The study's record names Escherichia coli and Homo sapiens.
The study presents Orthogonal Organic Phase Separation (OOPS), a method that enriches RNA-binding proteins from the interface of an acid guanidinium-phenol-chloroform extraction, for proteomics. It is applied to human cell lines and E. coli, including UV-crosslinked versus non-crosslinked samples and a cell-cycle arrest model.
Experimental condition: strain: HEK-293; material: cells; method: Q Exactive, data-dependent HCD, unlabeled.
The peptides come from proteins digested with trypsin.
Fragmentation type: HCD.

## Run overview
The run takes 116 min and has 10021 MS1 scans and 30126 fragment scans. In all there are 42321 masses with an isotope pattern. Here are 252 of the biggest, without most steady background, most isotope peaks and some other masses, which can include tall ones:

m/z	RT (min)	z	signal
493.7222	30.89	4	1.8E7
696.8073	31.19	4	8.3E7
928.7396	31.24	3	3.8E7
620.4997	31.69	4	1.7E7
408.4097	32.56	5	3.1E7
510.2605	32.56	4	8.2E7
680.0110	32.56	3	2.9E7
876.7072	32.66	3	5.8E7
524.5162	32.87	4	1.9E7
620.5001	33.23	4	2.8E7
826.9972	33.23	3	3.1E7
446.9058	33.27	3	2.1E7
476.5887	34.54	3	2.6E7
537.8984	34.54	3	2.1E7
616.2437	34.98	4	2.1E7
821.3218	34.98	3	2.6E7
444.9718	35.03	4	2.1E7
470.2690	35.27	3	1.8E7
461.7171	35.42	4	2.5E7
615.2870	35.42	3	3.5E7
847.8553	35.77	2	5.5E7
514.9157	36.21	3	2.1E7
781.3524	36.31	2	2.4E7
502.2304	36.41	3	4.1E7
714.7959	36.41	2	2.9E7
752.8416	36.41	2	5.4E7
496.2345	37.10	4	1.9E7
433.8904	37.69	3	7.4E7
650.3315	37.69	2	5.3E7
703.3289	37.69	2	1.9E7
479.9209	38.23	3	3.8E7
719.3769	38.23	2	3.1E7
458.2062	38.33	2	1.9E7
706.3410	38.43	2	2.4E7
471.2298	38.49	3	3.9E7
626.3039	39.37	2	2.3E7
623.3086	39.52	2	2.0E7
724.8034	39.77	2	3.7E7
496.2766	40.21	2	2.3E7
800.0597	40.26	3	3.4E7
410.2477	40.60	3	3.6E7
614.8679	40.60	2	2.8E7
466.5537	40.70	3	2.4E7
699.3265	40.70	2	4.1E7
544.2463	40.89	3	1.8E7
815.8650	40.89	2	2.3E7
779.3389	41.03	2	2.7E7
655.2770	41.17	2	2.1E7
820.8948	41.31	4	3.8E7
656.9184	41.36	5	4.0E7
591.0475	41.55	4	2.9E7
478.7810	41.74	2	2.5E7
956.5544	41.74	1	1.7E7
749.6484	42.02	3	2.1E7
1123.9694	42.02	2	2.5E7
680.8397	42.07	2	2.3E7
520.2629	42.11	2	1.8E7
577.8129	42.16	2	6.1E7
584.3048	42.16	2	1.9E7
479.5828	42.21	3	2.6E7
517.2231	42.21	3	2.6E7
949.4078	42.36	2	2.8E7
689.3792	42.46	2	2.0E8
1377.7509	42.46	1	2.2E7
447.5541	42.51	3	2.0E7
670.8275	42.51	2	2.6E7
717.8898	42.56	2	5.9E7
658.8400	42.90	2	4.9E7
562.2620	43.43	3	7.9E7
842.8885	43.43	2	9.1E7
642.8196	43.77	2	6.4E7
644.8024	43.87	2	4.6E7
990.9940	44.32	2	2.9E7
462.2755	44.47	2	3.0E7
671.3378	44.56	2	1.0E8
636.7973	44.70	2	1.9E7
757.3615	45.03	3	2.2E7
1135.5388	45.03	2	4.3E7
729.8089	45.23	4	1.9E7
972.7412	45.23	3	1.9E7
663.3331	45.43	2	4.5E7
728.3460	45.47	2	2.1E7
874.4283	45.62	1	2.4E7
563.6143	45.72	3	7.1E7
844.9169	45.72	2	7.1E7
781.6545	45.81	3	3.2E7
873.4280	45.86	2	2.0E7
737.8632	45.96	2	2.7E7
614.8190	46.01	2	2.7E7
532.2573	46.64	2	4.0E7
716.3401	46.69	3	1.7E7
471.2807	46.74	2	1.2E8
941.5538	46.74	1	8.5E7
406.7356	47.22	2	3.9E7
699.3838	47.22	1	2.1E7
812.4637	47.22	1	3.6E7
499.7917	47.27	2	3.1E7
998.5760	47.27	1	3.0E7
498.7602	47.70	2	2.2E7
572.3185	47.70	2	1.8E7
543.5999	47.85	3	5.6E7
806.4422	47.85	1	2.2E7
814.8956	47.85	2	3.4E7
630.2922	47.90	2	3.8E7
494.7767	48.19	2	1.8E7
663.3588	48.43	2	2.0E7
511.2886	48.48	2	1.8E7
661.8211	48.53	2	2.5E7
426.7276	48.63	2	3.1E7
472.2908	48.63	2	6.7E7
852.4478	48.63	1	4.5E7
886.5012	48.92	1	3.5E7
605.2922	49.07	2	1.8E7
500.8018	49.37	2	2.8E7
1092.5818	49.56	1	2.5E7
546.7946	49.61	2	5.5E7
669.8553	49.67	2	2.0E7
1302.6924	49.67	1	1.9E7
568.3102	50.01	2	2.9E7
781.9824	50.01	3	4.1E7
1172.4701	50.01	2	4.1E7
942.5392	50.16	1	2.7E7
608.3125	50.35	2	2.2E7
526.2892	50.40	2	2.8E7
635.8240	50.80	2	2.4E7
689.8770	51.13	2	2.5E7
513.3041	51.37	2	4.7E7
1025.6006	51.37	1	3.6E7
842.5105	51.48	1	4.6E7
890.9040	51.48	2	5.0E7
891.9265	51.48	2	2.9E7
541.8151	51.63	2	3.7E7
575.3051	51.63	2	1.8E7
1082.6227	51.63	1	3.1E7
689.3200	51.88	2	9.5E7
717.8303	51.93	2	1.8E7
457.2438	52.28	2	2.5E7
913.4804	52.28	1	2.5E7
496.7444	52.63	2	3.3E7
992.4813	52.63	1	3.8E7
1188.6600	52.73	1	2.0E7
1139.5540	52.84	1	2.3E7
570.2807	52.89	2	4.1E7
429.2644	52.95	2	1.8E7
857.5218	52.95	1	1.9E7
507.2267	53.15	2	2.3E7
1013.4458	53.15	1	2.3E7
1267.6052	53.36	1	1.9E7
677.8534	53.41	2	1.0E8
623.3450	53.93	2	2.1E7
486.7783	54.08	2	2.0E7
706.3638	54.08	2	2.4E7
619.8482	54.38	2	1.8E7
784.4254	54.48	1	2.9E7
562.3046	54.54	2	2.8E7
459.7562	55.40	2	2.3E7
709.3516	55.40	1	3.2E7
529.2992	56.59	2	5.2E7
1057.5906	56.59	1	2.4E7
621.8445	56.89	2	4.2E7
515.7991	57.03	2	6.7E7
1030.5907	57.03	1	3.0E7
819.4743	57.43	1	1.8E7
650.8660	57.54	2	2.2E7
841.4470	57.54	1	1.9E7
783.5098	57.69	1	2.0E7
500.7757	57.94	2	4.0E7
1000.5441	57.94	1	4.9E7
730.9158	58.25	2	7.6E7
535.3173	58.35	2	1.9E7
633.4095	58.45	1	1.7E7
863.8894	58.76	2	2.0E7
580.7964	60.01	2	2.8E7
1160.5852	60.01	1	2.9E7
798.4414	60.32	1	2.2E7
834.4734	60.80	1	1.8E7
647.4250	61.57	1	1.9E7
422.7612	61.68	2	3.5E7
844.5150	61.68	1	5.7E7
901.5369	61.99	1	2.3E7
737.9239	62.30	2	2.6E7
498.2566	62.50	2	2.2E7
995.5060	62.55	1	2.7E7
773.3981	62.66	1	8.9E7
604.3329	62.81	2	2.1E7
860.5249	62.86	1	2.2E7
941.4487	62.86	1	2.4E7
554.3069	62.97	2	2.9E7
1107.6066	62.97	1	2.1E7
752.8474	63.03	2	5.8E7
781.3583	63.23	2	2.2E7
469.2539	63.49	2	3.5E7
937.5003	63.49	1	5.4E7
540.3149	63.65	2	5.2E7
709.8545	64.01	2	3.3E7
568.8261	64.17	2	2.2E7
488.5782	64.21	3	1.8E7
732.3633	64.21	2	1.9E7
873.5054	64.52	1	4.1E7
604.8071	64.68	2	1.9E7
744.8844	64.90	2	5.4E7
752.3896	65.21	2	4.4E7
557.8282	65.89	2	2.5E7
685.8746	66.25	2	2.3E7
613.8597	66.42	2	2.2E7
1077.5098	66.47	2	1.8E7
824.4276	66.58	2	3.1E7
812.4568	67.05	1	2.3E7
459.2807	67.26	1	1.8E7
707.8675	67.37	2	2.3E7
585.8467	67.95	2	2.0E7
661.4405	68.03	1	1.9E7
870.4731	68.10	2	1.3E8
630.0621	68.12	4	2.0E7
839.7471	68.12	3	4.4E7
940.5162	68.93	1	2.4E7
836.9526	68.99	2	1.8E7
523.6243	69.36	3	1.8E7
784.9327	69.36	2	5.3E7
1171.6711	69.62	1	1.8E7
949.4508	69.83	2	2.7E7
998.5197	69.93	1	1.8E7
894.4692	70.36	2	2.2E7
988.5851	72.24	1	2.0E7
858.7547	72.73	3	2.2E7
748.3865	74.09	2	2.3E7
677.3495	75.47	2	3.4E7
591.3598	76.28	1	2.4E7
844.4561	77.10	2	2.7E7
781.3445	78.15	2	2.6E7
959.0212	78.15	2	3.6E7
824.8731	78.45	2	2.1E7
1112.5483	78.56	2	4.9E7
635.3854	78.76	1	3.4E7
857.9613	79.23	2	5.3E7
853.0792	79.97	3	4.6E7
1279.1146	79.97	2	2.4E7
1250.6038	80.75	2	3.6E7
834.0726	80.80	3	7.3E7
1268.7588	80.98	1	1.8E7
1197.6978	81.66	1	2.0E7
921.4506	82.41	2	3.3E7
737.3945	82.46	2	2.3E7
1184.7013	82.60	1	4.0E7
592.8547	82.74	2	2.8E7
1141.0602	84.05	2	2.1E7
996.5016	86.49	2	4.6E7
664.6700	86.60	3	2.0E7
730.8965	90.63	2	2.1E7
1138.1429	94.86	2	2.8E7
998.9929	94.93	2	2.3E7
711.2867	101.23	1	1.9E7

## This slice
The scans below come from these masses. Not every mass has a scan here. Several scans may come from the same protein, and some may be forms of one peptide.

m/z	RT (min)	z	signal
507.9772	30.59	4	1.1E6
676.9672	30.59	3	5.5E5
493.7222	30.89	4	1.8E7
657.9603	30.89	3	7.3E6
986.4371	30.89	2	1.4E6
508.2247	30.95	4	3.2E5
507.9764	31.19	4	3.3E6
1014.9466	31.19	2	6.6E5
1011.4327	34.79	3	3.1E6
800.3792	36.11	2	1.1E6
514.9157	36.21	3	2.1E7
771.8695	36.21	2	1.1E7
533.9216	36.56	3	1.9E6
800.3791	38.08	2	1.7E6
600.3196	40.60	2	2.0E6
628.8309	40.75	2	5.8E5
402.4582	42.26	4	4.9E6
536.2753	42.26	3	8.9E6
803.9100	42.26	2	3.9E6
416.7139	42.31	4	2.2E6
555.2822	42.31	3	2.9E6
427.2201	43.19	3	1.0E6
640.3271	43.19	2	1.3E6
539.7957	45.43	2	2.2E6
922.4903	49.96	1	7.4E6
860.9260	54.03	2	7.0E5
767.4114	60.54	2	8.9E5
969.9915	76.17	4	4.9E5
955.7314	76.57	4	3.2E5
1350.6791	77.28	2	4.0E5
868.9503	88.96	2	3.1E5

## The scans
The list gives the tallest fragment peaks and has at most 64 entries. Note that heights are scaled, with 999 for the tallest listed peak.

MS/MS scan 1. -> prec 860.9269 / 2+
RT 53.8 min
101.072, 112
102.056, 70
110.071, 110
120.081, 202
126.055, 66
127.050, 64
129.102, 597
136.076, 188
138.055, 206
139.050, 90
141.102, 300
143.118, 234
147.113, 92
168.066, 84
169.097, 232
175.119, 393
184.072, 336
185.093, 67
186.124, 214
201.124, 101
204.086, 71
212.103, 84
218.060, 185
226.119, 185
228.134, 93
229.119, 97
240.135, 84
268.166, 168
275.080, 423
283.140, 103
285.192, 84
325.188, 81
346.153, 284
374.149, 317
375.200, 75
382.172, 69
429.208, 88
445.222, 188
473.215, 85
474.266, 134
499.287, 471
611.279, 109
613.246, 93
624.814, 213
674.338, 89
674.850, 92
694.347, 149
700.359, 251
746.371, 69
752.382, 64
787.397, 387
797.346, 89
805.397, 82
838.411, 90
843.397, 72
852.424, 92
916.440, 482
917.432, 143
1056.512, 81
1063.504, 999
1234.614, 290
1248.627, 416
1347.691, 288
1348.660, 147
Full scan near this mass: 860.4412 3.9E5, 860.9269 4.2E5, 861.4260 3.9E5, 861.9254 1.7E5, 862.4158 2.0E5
Marked peaks:
102.06 immonium E
120.08 immonium F
175.12 y1
185.09 internal SP
201.12 internal EV-CO
218.06 b2
229.12 internal EV
275.08 b3
285.19 internal VK(+57.02)
346.15 a4
374.15 b4
375.20 y3
445.22 a5
473.22 b5
474.27 y4
624.81 y10^2+
674.34 y11^2+
700.36 y6
752.38 y13^2+
787.40 y7
805.40 b7
916.44 y8
917.43 b8-NH3
1063.50 y9
1248.63 y10
1347.69 y11
Proposed peptides:
1. GC(+57.02)GVVK(+57.02)FESPEVAER, 90%

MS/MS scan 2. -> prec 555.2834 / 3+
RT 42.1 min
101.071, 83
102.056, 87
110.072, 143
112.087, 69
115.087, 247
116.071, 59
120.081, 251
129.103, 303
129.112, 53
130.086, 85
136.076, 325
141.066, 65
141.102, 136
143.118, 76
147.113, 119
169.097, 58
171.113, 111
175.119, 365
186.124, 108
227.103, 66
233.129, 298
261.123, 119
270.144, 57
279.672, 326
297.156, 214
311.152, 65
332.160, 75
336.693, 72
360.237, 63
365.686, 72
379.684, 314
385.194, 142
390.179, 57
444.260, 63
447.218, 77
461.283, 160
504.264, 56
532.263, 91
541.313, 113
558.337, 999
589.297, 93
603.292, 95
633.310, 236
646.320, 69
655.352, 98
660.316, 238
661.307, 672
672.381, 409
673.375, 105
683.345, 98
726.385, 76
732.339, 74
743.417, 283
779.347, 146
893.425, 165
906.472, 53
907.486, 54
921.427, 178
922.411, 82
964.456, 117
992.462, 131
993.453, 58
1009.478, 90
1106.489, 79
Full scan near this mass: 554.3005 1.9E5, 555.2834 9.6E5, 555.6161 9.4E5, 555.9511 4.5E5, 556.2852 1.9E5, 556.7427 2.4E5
Marked peaks:
102.06 immonium E
112.09 immonium R-NH3
120.08 immonium F
136.08 immonium Y
175.12 y1
227.10 internal EP
233.13 internal PY-CO
261.12 internal PY
279.67 y4^2+
332.16 internal PYA
336.69 y5^2+
360.24 y2
379.68 b7^2+
385.19 b4
444.26 y3-NH3
461.28 y3
532.26 b5
541.31 y4-NH3
558.34 y4
633.31 a6
655.35 y5-NH3
661.31 b6
672.38 y5
726.39 y6-NH3
743.42 y6
893.43 a8
906.47 y7
921.43 b8
992.46 b9
Proposed peptides:
1. GGNRFEPYANPTK(+57.02)R, 90%

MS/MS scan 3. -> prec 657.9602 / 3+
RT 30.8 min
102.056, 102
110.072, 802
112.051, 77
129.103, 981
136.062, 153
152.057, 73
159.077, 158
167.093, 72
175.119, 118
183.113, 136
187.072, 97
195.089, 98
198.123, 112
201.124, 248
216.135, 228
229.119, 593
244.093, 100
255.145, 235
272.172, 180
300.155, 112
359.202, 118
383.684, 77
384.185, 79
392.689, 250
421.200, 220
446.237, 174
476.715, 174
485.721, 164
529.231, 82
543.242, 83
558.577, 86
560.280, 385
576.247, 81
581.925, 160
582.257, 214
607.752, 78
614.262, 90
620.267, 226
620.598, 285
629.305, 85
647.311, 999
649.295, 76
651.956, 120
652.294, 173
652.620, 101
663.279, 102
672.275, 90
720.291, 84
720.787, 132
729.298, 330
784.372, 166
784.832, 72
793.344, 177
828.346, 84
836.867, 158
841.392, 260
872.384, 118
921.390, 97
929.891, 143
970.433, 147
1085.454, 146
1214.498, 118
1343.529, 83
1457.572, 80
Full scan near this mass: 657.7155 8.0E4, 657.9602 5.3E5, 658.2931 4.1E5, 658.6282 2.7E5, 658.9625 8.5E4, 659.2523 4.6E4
Marked peaks:
102.06 immonium E
110.07 immonium H
159.08 internal AS
167.09 internal GH-CO
175.12 y1
187.07 internal DA
195.09 internal GH
198.12 internal SK-H2O
201.12 a2
216.14 internal SK
229.12 b2
244.09 internal NE
255.15 y2-NH3
272.17 y2
300.16 b3
359.20 y3
383.68 y7-H2O^2+
392.69 y7^2+
421.20 y8^2+
446.24 y4
476.72 y9-H2O^2+
485.72 y9^2+
543.24 y10^2+
560.28 y5
581.93 y16^3+
582.26 y16^3+ isotope
607.75 y11^2+
620.27 y17^3+
620.60 y17^3+ isotope
629.31 y6-H2O
647.31 y6
651.96 prec-H2O^3+
652.29 prec-NH3^3+
663.28 b12^2+
672.28 y12^2+
720.29 y13-H2O^2+
720.79 y13-NH3^2+
729.30 y13^2+
784.37 y7
784.83 y14-NH3^2+
793.34 y14^2+
828.35 y15-NH3^2+
836.87 y15^2+
841.39 y8
872.38 y16^2+
921.39 y17-NH3^2+
929.89 y17^2+
970.43 y9
1085.45 y10
1214.50 y11
1343.53 y12
1457.57 y13
Proposed peptides:
1. IDASKNEEDEGHSNSSPR, 99%

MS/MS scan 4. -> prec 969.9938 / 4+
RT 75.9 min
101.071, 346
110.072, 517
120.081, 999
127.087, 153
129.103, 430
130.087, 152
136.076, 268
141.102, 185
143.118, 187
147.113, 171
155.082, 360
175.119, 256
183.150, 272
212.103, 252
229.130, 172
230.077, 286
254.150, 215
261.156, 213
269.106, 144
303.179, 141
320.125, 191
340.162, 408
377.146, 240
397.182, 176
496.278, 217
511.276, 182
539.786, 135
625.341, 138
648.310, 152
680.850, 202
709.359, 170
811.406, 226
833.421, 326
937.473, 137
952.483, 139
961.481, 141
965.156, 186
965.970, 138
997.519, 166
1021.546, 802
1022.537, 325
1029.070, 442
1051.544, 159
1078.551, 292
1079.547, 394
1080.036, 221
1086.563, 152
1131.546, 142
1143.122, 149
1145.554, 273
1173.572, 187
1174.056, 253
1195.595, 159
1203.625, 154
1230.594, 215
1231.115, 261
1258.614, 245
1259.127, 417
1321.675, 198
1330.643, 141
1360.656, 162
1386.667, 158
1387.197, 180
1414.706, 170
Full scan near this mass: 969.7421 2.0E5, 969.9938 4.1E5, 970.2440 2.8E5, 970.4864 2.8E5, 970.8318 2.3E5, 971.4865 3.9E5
Marked peaks: no ion series assigned
Proposed peptides: unidentified

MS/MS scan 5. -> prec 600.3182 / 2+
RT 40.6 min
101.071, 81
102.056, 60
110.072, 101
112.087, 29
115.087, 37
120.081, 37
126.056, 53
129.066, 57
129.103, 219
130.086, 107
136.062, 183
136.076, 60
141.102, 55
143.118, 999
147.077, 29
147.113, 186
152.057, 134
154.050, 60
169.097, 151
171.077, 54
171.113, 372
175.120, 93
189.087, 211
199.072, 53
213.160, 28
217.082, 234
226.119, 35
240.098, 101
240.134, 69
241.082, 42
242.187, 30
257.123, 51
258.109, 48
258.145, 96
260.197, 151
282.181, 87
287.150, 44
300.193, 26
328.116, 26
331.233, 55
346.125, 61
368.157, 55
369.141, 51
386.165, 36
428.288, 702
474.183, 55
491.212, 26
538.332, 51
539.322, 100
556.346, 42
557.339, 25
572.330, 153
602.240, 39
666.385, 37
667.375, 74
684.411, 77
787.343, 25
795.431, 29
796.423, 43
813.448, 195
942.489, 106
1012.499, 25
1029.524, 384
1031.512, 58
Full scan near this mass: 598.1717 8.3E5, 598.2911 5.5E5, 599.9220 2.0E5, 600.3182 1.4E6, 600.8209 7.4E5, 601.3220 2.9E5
Marked peaks:
101.07 immonium Q
102.06 immonium E
129.10 y1-H2O
130.09 y1-NH3
141.10 internal PA-CO
143.12 a2
147.11 y1
169.10 internal PA
171.11 b2
189.09 internal SE-CO
199.07 internal SE-H2O
217.08 internal SE
226.12 internal QP
240.10 internal EQ-H2O
240.13 b3-H2O
242.19 y2-H2O
257.12 internal QQ
258.11 internal EQ
258.15 b3
260.20 y2
282.18 internal PAL
328.12 internal SEE-H2O
331.23 y3
346.13 internal SEE
368.16 internal EQQ-H2O
386.17 internal EQQ
428.29 y4
474.18 internal SEEQ
539.32 y5-NH3
556.35 y5
667.38 y6-NH3
684.41 y6
795.43 y7-H2O
796.42 y7-NH3
813.45 y7
942.49 y8
1012.50 y9-NH3
1029.52 y9
Proposed peptides:
1. AVSEEQQPALK, 99%

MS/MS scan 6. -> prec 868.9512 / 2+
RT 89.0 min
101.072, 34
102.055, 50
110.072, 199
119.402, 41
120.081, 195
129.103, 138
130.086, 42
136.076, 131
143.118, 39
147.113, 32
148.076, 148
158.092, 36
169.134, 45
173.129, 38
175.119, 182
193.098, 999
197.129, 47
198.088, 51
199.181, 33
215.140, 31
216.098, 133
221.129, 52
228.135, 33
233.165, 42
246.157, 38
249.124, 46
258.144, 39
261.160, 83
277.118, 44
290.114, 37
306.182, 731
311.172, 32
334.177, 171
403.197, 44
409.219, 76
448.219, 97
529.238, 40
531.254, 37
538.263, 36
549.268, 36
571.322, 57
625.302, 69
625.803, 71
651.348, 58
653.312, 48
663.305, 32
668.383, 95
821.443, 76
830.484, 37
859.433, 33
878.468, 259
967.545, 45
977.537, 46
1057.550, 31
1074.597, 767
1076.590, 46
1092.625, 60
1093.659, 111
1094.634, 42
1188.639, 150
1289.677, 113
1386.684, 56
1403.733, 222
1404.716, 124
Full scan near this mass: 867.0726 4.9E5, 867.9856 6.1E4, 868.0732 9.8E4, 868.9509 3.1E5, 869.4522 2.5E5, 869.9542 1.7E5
Marked peaks:
102.06 immonium E
136.08 immonium Y
158.09 y1-NH3
169.13 internal PV-CO
175.12 y1
193.10 a1
197.13 internal PV
198.09 internal NT-H2O
216.10 internal NT
228.14 internal LN
246.16 y2
306.18 a2
311.17 internal NPV
334.18 b2
409.22 y3
448.22 b3
531.25 b4-H2O
538.26 y4
549.27 b4
651.35 y5
663.31 b5
859.43 b7
878.47 y8
977.54 y9
1074.60 y10
1188.64 y11
1289.68 y12
1403.73 y13
Proposed peptides:
1. (+57.02)-YLNTNPVGGLLEYAR, 65%

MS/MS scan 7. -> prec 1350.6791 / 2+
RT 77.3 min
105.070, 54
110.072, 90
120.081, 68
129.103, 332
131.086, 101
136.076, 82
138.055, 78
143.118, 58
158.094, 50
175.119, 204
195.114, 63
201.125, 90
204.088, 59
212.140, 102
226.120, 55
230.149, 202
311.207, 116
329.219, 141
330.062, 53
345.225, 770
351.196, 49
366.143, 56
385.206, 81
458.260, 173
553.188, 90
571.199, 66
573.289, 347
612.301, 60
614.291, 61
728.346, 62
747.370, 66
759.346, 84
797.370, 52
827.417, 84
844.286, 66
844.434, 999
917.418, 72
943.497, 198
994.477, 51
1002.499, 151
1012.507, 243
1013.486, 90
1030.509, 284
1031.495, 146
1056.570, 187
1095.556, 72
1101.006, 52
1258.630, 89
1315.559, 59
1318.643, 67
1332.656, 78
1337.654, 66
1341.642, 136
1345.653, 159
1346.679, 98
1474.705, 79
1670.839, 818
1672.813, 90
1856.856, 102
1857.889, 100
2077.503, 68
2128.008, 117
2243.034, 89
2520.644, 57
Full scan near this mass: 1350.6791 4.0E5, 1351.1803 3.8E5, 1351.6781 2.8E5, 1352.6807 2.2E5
Marked peaks:
158.09 y1-NH3
175.12 y1
212.14 b2-H2O
230.15 b2
311.21 b3-H2O
329.22 b3
345.23 y3
458.26 b4
573.29 b5
612.30 b6-H2O
747.37 y6
759.35 b7
827.42 y7-NH3
844.43 y7
917.42 b9
943.50 y8
1012.51 b10-H2O
1013.49 b10-NH3
1030.51 b10
1056.57 y9
1258.63 y11
1337.65 b13-H2O
1341.64 prec-H2O^2+
1345.65 y12
1474.71 y13
1670.84 y15
Proposed peptides:
1. TKVEN(+0.98)GEGTIPVESSDIVPTWDGIR, 99%

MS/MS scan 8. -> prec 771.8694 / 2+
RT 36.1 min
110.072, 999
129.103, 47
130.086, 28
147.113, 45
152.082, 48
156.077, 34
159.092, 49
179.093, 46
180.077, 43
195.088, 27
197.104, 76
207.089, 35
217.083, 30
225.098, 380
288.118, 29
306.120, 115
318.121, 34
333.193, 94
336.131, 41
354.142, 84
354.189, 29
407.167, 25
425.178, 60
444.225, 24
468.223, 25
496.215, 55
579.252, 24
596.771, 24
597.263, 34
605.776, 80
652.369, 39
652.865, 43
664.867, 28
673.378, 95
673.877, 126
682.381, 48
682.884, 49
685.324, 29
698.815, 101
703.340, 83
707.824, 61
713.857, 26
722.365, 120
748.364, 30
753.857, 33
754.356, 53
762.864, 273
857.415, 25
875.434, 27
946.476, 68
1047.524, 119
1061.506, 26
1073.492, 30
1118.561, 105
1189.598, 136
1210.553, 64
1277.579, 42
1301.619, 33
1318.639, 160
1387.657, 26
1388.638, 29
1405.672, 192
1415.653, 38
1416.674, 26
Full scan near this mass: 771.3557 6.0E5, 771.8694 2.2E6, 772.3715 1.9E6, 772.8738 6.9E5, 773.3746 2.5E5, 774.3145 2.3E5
Marked peaks:
110.07 immonium H
129.10 y1-H2O
130.09 y1-NH3
147.11 y1
159.09 immonium W
197.10 a2
207.09 b2-H2O
217.08 internal SE
225.10 b2
288.12 internal SEA
333.19 y2
336.13 b3-H2O
354.14 b3
407.17 b4-H2O
425.18 b4
444.23 y3-H2O
468.22 b9-NH3^2+
496.22 b5
579.25 b6-H2O
596.77 b11-H2O^2+
597.26 b6
605.78 b11^2+
698.82 b12^2+
703.34 y12^2+
762.86 prec-H2O^2+
875.43 y6
946.48 y7
1047.52 y8
1118.56 y9
1189.60 y10
1210.55 b11
1301.62 y11-NH3
1318.64 y11
1387.66 y12-H2O
1388.64 y12-NH3
1405.67 y12
Proposed peptides:
1. HSEAATAQREEWK, 99%

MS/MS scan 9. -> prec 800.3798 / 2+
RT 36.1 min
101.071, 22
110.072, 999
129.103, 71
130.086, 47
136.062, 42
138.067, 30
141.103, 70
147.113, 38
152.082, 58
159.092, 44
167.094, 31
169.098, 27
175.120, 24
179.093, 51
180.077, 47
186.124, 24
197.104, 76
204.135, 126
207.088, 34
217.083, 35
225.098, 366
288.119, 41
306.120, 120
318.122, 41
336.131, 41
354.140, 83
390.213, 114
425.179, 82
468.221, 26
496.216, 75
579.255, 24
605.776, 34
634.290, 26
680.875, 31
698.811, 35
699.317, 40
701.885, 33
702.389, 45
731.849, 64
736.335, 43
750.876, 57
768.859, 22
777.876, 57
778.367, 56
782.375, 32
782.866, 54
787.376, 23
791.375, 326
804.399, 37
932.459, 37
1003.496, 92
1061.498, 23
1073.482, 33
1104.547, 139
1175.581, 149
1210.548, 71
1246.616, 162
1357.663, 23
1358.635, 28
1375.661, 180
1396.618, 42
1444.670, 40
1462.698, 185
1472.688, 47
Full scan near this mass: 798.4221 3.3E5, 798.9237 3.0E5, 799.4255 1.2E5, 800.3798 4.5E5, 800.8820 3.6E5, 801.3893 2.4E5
Marked peaks: no ion series assigned
Proposed peptides: no peptide assigned

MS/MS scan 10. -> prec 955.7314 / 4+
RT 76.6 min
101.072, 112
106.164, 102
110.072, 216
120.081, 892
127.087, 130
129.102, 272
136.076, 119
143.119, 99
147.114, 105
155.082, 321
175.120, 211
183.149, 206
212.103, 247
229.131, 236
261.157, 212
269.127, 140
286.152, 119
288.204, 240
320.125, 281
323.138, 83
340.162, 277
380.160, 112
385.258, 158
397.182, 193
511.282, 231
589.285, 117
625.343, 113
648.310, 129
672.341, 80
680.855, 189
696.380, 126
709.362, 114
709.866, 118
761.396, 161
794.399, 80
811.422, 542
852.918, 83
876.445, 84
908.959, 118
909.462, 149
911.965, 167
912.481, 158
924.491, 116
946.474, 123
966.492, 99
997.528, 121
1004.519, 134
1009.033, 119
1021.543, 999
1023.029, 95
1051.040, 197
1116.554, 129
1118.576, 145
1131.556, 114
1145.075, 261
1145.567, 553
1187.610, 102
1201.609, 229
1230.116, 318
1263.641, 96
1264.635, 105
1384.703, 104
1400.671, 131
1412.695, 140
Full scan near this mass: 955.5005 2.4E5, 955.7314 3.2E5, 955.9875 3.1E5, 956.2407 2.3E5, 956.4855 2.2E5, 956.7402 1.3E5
Marked peaks:
101.07 immonium Q
110.07 immonium H
120.08 immonium F
127.09 internal GP-CO
129.10 y1-H2O
147.11 y1
155.08 internal GP
212.10 internal GPG
261.16 y2
269.13 internal GPGG
286.15 internal ER
320.13 b3
340.16 internal PGGQ
511.28 y9^2+
625.34 y5
648.31 internal PIDANH
672.34 y13-NH3^2+
680.86 y13^2+
696.38 y6
709.36 y14^2+
709.87 y14^2+ isotope
908.96 b16^2+
909.46 b16^2+ isotope
924.49 y8
1004.52 y9-NH3
1021.54 y9
1051.04 b20^2+
1116.55 b21^2+
1145.08 b22^2+
1145.57 b22^2+ isotope
1201.61 b23^2+
1230.12 b24^2+
1263.64 y12
1264.64 y12 isotope
1384.70 a12
1400.67 y14-NH3
1412.70 b12
Proposed peptides:
1. GDFFPPERPQQLPHGLGGIGMGLGPGGQPIDANHLNK at M+1, 90%

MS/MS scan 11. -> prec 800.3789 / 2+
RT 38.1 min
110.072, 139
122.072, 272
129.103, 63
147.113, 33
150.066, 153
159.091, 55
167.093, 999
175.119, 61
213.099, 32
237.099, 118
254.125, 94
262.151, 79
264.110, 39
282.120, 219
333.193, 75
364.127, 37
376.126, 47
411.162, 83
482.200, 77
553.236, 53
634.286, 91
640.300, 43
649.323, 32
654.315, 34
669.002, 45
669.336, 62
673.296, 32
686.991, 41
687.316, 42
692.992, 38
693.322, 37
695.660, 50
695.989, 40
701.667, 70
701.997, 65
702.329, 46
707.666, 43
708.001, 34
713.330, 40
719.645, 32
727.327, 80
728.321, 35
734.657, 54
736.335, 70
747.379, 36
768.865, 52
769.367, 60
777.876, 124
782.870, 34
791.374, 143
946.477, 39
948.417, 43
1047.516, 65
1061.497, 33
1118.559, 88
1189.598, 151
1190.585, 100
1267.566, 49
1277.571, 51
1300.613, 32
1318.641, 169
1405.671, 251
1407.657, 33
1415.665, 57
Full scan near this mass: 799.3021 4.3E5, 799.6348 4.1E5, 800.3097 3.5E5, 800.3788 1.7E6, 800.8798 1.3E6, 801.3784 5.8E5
Against scan 8, this peptide measures about 57.02 Da heavier. The peaks in common include scan 8's y1, y2, y7, y8, y9, y10, y11 and y12. Moved by the same mass: scan 8's b2 to 282.12, b3 to 411.16, b4 to 482.20, b5 to 553.24, b11 to 1267.57.
Marked peaks:
110.07 immonium H
129.10 y1-H2O
147.11 y1
159.09 immonium W
167.09 a1
254.13 a2
264.11 b2-H2O
282.12 b2
333.19 y2
411.16 b3
482.20 b4
553.24 b5
634.29 b11^2+
727.33 b12^2+
747.38 y5
791.37 prec-H2O^2+
946.48 y7
1047.52 y8
1118.56 y9
1189.60 y10
1267.57 b11
1318.64 y11
1405.67 y12
Proposed peptides:
1. H(+57.02)SEAATAQREEWK, 60%
2. (+57.02)-HSEAATAQREEWK, 30%

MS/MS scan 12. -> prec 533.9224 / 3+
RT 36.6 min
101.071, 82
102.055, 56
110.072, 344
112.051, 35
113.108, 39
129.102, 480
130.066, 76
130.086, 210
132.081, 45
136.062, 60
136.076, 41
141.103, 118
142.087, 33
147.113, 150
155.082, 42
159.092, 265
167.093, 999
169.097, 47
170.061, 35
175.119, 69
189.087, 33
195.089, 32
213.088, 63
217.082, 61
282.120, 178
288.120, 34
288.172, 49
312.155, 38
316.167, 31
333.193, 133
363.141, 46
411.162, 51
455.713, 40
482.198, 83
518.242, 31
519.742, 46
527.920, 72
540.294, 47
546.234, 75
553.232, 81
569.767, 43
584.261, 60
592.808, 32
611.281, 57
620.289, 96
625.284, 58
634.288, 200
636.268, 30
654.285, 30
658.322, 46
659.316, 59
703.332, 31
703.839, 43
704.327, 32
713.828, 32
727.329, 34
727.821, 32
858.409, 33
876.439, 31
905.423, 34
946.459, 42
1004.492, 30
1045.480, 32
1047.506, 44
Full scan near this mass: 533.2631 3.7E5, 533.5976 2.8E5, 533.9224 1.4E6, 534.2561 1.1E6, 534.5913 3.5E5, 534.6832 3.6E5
Against scan 8, the neutral mass is about 57.02 Da heavier. Recurring here: that scan's y1, y2, y8 and y12^2+. Moved by the same mass: that scan's b2 to 282.12, b3 to 411.16, b4 to 482.20, b5 to 553.23, b6 to 654.29.
Marked peaks:
101.07 immonium Q
102.06 immonium E
110.07 immonium H
129.10 y1-H2O
130.09 y1-NH3
147.11 y1
159.09 immonium W
167.09 a1
189.09 internal SE-CO
217.08 internal SE
282.12 b2
288.12 internal SEA
316.17 y2-NH3
333.19 y2
411.16 b3
482.20 b4
527.92 prec-H2O^3+
553.23 b5
569.77 b10^2+
625.28 b11-H2O^2+
634.29 b11^2+
636.27 b6-H2O
654.29 b6
703.33 y12^2+
703.84 y12^2+ isotope
727.33 b12^2+
858.41 y6-NH3
1047.51 y8
Proposed peptides:
1. H(+57.02)SEAATAQREEWK, 55%
2. (+57.02)-HSEAATAQREEWK, 35%

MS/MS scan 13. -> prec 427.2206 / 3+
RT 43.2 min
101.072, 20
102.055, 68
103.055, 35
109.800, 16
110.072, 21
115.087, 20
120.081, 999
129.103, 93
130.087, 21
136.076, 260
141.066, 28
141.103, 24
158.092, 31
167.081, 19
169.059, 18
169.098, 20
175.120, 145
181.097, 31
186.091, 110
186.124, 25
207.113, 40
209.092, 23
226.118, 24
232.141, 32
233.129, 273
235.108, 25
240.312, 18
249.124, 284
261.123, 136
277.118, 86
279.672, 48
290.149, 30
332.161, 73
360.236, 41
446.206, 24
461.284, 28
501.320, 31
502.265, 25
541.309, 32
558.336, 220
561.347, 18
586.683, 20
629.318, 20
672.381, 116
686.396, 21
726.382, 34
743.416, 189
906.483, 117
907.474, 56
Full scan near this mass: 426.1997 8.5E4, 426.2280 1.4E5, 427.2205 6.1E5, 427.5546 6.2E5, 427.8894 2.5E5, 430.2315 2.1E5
Compared with scan 2, the neutral mass is about 384.19 Da lighter. Recurring here: that scan's y1, y2, y3, y4, y4^2+, y5, y6 and y7. Moved by the same mass: that scan's b6 to 277.12 (b2 here).
Marked peaks:
102.06 immonium E
120.08 immonium F
136.08 immonium Y
158.09 y1-NH3
175.12 y1
207.11 internal YA-CO
233.13 internal PY-CO
235.11 internal YA
249.12 a2
261.12 internal PY
277.12 b2
279.67 y4^2+
332.16 internal PYA
360.24 y2
446.21 internal PYAN
461.28 y3
502.27 y8^2+
541.31 y4-NH3
558.34 y4
672.38 y5
726.38 y6-NH3
743.42 y6
906.48 y7
Proposed peptides:
1. FEPYANPTK(+57.02)R, 75%

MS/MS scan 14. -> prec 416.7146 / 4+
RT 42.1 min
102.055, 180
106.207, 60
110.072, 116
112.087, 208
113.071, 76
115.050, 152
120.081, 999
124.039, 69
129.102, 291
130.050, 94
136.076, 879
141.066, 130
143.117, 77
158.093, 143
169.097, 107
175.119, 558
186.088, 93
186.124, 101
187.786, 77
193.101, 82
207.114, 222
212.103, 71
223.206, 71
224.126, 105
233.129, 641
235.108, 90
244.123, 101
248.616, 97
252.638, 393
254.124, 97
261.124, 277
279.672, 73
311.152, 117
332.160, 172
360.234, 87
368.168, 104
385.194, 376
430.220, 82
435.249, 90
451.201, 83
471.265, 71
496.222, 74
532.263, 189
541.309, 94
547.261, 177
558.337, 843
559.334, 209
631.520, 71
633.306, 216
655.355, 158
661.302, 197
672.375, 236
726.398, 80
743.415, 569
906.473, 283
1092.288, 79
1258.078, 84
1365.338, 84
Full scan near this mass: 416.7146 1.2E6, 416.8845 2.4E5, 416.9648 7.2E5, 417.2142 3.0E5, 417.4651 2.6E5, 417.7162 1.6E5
Same neutral mass as scan 2, at another charge and at about the same time. Recurring here: scan 2's b6, y1, y2, y4, y4^2+, y5, y6 and y7.
Marked peaks:
102.06 immonium E
112.09 immonium R-NH3
115.05 b2
120.08 immonium F
136.08 immonium Y
158.09 y1-NH3
175.12 y1
186.09 internal AN
193.10 b4^2+
207.11 internal YA-CO
212.10 internal NP
233.13 internal PY-CO
235.11 internal YA
261.12 internal PY
279.67 y4^2+
332.16 internal PYA
360.23 y2
368.17 b4-NH3
385.19 b4
532.26 b5
541.31 y4-NH3
547.26 internal NRFE
558.34 y4
633.31 a6
655.36 y5-NH3
661.30 b6
672.38 y5
726.40 y6-NH3
743.42 y6
906.47 y7
Proposed peptides:
1. GGNRFEPYANPTK(+57.02)R, 90%

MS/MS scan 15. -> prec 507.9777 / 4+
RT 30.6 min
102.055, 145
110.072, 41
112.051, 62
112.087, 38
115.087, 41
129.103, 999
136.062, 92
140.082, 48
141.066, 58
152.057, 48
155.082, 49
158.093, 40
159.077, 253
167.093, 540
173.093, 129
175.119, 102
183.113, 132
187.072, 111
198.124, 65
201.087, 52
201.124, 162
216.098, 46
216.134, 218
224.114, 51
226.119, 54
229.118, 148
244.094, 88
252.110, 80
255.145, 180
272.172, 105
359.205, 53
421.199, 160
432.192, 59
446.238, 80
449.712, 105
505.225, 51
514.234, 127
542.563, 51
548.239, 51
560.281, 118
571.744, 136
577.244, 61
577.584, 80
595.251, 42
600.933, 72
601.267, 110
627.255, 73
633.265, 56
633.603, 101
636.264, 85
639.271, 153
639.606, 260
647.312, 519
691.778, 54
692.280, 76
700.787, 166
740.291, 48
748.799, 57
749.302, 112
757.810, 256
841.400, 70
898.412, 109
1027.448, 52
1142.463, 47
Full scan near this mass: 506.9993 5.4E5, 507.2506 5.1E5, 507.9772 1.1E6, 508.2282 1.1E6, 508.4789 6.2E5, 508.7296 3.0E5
Relative to scan 3, this peptide measures about 57.02 Da heavier. Recurring here: scan 3's b2, y1, y2, y3, y4, y5 and y6. Shifted by that mass, divided by the ion's charge: scan 3's y7 to 841.40, y7^2+ to 421.20, y8 to 898.41, y8^2+ to 449.71, y9 to 1027.45.
Marked peaks:
102.06 immonium E
110.07 immonium H
112.09 immonium R-NH3
141.07 internal AS-H2O
158.09 y1-NH3
159.08 internal AS
175.12 y1
187.07 internal DA
198.12 internal SK-H2O
201.12 a2
216.10 internal NE-CO
216.13 internal SK
224.11 internal GH(+57.02)-CO
229.12 b2
244.09 internal NE
252.11 internal GH(+57.02)
255.15 y2-NH3
272.17 y2
359.21 y3
421.20 y7^2+
446.24 y4
449.71 y8^2+
505.23 y9-H2O^2+
514.23 y9^2+
548.24 y14^3+
560.28 y5
571.74 y10^2+
577.24 y15^3+
600.93 y16^3+
601.27 y16^3+ isotope
627.26 y11-H2O^2+
636.26 y11^2+
639.27 y17^3+
639.61 y17^3+ isotope
647.31 y6
691.78 y12-H2O^2+
692.28 y12-NH3^2+
700.79 y12^2+
748.80 y13-H2O^2+
749.30 y13-NH3^2+
757.81 y13^2+
841.40 y7
898.41 y8
1027.45 y9
Proposed peptides:
1. IDASKNEEDEGH(+57.02)SNSSPR, 90%

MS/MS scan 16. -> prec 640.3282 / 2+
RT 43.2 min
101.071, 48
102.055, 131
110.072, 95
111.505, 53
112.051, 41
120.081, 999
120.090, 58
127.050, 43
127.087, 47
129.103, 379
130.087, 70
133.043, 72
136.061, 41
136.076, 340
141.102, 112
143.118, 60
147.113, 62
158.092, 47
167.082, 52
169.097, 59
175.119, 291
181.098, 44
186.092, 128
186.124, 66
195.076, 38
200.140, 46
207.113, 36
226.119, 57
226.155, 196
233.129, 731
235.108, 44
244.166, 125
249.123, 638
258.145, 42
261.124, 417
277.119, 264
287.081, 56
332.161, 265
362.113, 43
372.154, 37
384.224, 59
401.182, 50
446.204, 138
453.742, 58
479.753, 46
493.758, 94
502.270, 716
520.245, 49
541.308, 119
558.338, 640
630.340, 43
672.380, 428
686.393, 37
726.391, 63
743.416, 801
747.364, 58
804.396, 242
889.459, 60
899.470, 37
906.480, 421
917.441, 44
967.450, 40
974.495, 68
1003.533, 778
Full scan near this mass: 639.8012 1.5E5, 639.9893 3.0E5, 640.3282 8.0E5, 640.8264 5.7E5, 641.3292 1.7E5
Compared with scan 2, the neutral mass is about 384.19 Da lighter. Shared peaks include scan 2's y1, y4, y5, y6 and y7. Moved by the same mass: scan 2's b6 to 277.12 (b2 here).
Marked peaks:
102.06 immonium E
120.08 immonium F
136.08 immonium Y
158.09 y1-NH3
175.12 y1
207.11 internal YA-CO
233.13 internal PY-CO
235.11 internal YA
249.12 a2
261.12 internal PY
277.12 b2
332.16 internal PYA
384.22 internal PTK(+57.02)
446.20 internal PYAN
453.74 y7^2+
493.76 y8-NH3^2+
502.27 y8^2+
541.31 y4-NH3
558.34 y4
672.38 y5
726.39 y6-NH3
743.42 y6
889.46 y7-NH3
906.48 y7
1003.53 y8
Proposed peptides:
1. FEPYANPTK(+57.02)R, 70%

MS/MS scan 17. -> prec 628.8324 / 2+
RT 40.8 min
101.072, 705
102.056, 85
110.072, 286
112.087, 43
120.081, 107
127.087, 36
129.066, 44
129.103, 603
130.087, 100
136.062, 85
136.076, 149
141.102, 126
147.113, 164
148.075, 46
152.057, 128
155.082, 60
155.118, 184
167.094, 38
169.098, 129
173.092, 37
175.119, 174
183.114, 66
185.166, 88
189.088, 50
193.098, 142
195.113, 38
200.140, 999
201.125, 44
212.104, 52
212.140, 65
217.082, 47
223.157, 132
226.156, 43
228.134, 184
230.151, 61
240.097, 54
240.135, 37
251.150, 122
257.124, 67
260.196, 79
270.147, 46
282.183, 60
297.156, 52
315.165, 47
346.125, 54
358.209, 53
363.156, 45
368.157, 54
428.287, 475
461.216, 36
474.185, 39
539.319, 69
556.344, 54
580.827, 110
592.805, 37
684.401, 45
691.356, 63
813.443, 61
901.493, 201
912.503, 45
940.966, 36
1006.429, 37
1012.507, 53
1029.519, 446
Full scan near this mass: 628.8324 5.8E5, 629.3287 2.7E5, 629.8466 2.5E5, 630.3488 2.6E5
Relative to scan 5, this peptide measures about 57.03 Da heavier. The peaks in common include scan 5's y1, y2, y4, y5, y6, y7 and y9. Moved by the same mass: that scan's b3 to 315.17.
Marked peaks:
101.07 a1
102.06 immonium E
129.07 b1
129.10 y1-H2O
130.09 y1-NH3
141.10 internal PA-CO
147.11 y1
169.10 internal PA
189.09 internal SE-CO
200.14 a2
217.08 internal SE
228.13 b2
257.12 internal QQ
260.20 y2
282.18 internal PAL
297.16 b3-H2O
315.17 b3
346.13 internal SEE
428.29 y4
474.19 internal SEEQ
539.32 y5-NH3
556.34 y5
684.40 y6
813.44 y7
1029.52 y9
Proposed peptides:
1. (+57.02)-AVSEEQQPALK, 80%

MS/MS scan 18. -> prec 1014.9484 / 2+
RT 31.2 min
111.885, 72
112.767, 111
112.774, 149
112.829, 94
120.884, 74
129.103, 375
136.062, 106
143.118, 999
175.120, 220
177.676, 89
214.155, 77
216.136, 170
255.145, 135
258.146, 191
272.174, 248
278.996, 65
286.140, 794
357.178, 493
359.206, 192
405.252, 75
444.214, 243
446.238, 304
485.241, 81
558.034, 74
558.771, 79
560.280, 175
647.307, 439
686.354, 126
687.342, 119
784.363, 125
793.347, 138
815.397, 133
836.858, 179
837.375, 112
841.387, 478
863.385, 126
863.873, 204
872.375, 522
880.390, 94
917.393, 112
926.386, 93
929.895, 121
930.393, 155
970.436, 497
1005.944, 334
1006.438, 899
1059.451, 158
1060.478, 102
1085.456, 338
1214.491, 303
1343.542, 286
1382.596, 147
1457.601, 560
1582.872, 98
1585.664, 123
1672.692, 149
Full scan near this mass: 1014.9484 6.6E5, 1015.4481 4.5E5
The same neutral mass as scan 15, in a different charge state. A modification may sit on another residue here, which would move the fragments between the two sites. The peaks in common include scan 15's y1, y2, y3, y4, y5 and y6.
Marked peaks:
143.12 a1
175.12 y1
216.14 internal SK
255.15 y2-NH3
258.15 a2
272.17 y2
286.14 b2
357.18 b3
359.21 y3
444.21 b4
446.24 y4
560.28 y5
647.31 y6
686.35 b6
784.36 y7
793.35 y14^2+
815.40 b7
836.86 y15^2+
841.39 y8
863.39 y16-H2O^2+
863.87 y16-NH3^2+
872.38 y16^2+
929.90 y17^2+
930.39 y17^2+ isotope
970.44 y9
1005.94 prec-H2O^2+
1006.44 prec-NH3^2+
1059.45 b9
1085.46 y10
1214.49 y11
1343.54 y12
1382.60 b12
1457.60 y13
1585.66 y14
1672.69 y15
Proposed peptides:
1. (+57.02)-IDASKNEEDEGHSNSSPR, 90%

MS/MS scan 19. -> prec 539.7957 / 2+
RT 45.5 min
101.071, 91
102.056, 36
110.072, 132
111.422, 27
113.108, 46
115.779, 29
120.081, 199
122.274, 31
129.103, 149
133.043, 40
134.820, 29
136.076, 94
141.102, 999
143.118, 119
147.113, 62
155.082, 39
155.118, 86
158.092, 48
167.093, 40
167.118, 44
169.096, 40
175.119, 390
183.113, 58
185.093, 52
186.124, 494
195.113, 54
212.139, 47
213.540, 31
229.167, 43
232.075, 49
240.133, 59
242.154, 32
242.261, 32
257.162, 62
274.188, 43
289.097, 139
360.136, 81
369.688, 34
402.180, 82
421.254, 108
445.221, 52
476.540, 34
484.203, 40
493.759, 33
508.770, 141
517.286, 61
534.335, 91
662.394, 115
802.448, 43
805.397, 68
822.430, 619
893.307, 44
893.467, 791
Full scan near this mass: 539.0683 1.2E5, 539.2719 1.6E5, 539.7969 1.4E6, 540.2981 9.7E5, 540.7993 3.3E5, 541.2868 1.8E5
Marked peaks:
101.07 immonium Q
120.08 immonium F
133.04 immonium C(cam)
158.09 y1-NH3
175.12 y1
229.17 a2
232.08 internal AC(+57.02)
240.13 b2-NH3
257.16 b2
274.19 y2
289.10 internal C(+57.02)Q
360.14 internal AC(+57.02)Q
402.18 internal C(+57.02)QI
421.25 y3
534.34 y4
662.39 y5
805.40 b6
822.43 y6
893.47 y7
Proposed peptides:
1. K(+57.02)AC(+57.02)QIFVR, 50%
2. (+57.02)-KAC(+57.02)QIFVR, 40%

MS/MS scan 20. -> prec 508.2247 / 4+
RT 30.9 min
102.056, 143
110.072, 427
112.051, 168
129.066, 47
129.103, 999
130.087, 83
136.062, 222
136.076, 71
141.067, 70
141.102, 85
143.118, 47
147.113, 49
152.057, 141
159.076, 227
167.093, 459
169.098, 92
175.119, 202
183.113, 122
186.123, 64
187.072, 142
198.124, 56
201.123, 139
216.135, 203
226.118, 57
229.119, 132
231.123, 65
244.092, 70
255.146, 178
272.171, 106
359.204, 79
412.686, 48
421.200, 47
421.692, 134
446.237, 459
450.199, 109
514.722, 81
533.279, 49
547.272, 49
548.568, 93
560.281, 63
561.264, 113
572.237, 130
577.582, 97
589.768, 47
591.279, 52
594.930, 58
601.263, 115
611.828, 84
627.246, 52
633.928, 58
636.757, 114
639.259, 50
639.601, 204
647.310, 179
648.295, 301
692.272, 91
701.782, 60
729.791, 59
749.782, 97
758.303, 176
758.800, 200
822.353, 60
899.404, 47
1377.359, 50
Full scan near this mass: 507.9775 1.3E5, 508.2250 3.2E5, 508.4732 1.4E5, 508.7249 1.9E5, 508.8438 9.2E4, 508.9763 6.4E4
Marked peaks: no ion series assigned
Proposed peptides: none found

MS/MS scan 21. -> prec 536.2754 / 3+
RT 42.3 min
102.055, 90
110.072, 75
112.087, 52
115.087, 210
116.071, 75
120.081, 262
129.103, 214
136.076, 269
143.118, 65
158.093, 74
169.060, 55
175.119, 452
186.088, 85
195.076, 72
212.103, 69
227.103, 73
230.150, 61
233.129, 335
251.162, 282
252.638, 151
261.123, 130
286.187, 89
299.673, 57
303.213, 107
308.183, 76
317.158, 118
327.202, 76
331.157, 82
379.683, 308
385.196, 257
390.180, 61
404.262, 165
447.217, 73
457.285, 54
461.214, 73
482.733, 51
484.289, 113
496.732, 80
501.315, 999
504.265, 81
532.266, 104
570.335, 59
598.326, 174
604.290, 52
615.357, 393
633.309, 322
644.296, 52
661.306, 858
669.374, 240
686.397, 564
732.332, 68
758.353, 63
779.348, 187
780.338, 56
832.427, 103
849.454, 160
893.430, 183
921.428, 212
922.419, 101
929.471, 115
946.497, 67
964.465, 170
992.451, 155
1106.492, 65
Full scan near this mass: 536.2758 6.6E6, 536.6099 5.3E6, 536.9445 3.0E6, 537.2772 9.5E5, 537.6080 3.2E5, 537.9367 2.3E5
Compared with scan 2, the neutral mass is about 57.02 Da lighter. The peaks in common include scan 2's b4, b5, b6, b7^2+, b8, b9 and y1. Moved by the same mass, divided by the ion's charge: that scan's y2 to 303.21, y3 to 404.26, y4 to 501.32, y4^2+ to 251.16, y5 to 615.36.
Marked peaks:
102.06 immonium E
112.09 immonium R-NH3
120.08 immonium F
136.08 immonium Y
158.09 y1-NH3
175.12 y1
186.09 internal AN
212.10 internal NP
227.10 internal EP
230.15 internal TK
233.13 internal PY-CO
251.16 y4^2+
261.12 internal PY
286.19 y2-NH3
299.67 y5-NH3^2+
303.21 y2
308.18 y5^2+
327.20 internal PTK
331.16 b6^2+
379.68 b7^2+
385.20 b4
404.26 y3
461.21 b8^2+
484.29 y4-NH3
496.73 b9^2+
501.32 y4
504.27 a5
532.27 b5
598.33 y5-NH3
615.36 y5
633.31 a6
644.30 b12-NH3^2+
661.31 b6
669.37 y6-NH3
686.40 y6
758.35 b7
832.43 y7-NH3
849.45 y7
893.43 a8
921.43 b8
929.47 y8-NH3
946.50 y8
964.47 a9
992.45 b9
1106.49 b10
Proposed peptides:
1. GGNRFEPYANPTKR, 99%

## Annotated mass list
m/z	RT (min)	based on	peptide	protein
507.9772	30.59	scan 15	IDASKNEEDEGH(+57.02)SNSSPR	HNRNPD
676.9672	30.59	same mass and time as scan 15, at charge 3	IDASKNEEDEGH(+57.02)SNSSPR	HNRNPD
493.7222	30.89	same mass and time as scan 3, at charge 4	IDASKNEEDEGHSNSSPR	HNRNPD
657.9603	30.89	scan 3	IDASKNEEDEGHSNSSPR	HNRNPD
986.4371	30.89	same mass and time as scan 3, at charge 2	IDASKNEEDEGHSNSSPR	HNRNPD
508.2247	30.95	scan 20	unassigned	-
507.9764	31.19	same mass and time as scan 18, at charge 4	(+57.02)-IDASKNEEDEGHSNSSPR	HNRNPD
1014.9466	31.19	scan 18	(+57.02)-IDASKNEEDEGHSNSSPR	HNRNPD
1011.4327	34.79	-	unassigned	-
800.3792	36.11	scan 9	unassigned	-
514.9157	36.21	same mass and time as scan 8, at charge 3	HSEAATAQREEWK	HNRNPD
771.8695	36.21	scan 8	HSEAATAQREEWK	HNRNPD
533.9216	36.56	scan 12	H(+57.02)SEAATAQREEWK (site uncertain)	HNRNPD
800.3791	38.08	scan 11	H(+57.02)SEAATAQREEWK (site uncertain)	HNRNPD
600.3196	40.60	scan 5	AVSEEQQPALK	ABCF1
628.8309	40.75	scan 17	(+57.02)-AVSEEQQPALK (uncertain)	ABCF1, if the peptide is right
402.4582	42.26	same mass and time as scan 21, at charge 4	GGNRFEPYANPTKR	HNRNPM
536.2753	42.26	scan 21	GGNRFEPYANPTKR	HNRNPM
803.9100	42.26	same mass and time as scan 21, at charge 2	GGNRFEPYANPTKR	HNRNPM
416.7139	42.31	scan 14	GGNRFEPYANPTK(+57.02)R	HNRNPM
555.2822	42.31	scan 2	GGNRFEPYANPTK(+57.02)R	HNRNPM
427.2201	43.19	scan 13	FEPYANPTK(+57.02)R (uncertain)	HNRNPM, if the peptide is right
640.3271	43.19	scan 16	FEPYANPTK(+57.02)R (uncertain)	HNRNPM, if the peptide is right
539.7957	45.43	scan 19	K(+57.02)AC(+57.02)QIFVR (site uncertain)	HNRNPM
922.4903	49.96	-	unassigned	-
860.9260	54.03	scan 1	GC(+57.02)GVVK(+57.02)FESPEVAER	HNRNPM
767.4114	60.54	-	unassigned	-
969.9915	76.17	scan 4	unassigned	-
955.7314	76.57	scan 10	GDFFPPERPQQLPHGLGGIGMGLGPGGQPIDANHLNK at M+1	HNRNPM
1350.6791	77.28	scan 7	TKVEN(+0.98)GEGTIPVESSDIVPTWDGIR	ADAR
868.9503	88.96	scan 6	(+57.02)-YLNTNPVGGLLEYAR (uncertain)	ADAR, if the peptide is right

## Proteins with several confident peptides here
- Scans 1, 2, 10, 14, 19 and 21: 4 peptides of Heterogeneous nuclear ribonucleoprotein M (HNRNPM, P52272, Homo sapiens). These scans cover residues 57-70, 286-322, 651-658 and 693-707 of its 730 residues. Scans 13 and 16 may belong here too.
- Scans 3, 8, 11, 12, 15 and 18: 2 peptides of Heterogeneous nuclear ribonucleoprotein D0 (HNRNPD, Q14103, Homo sapiens). These scans cover residues 68-98 of its 355 residues.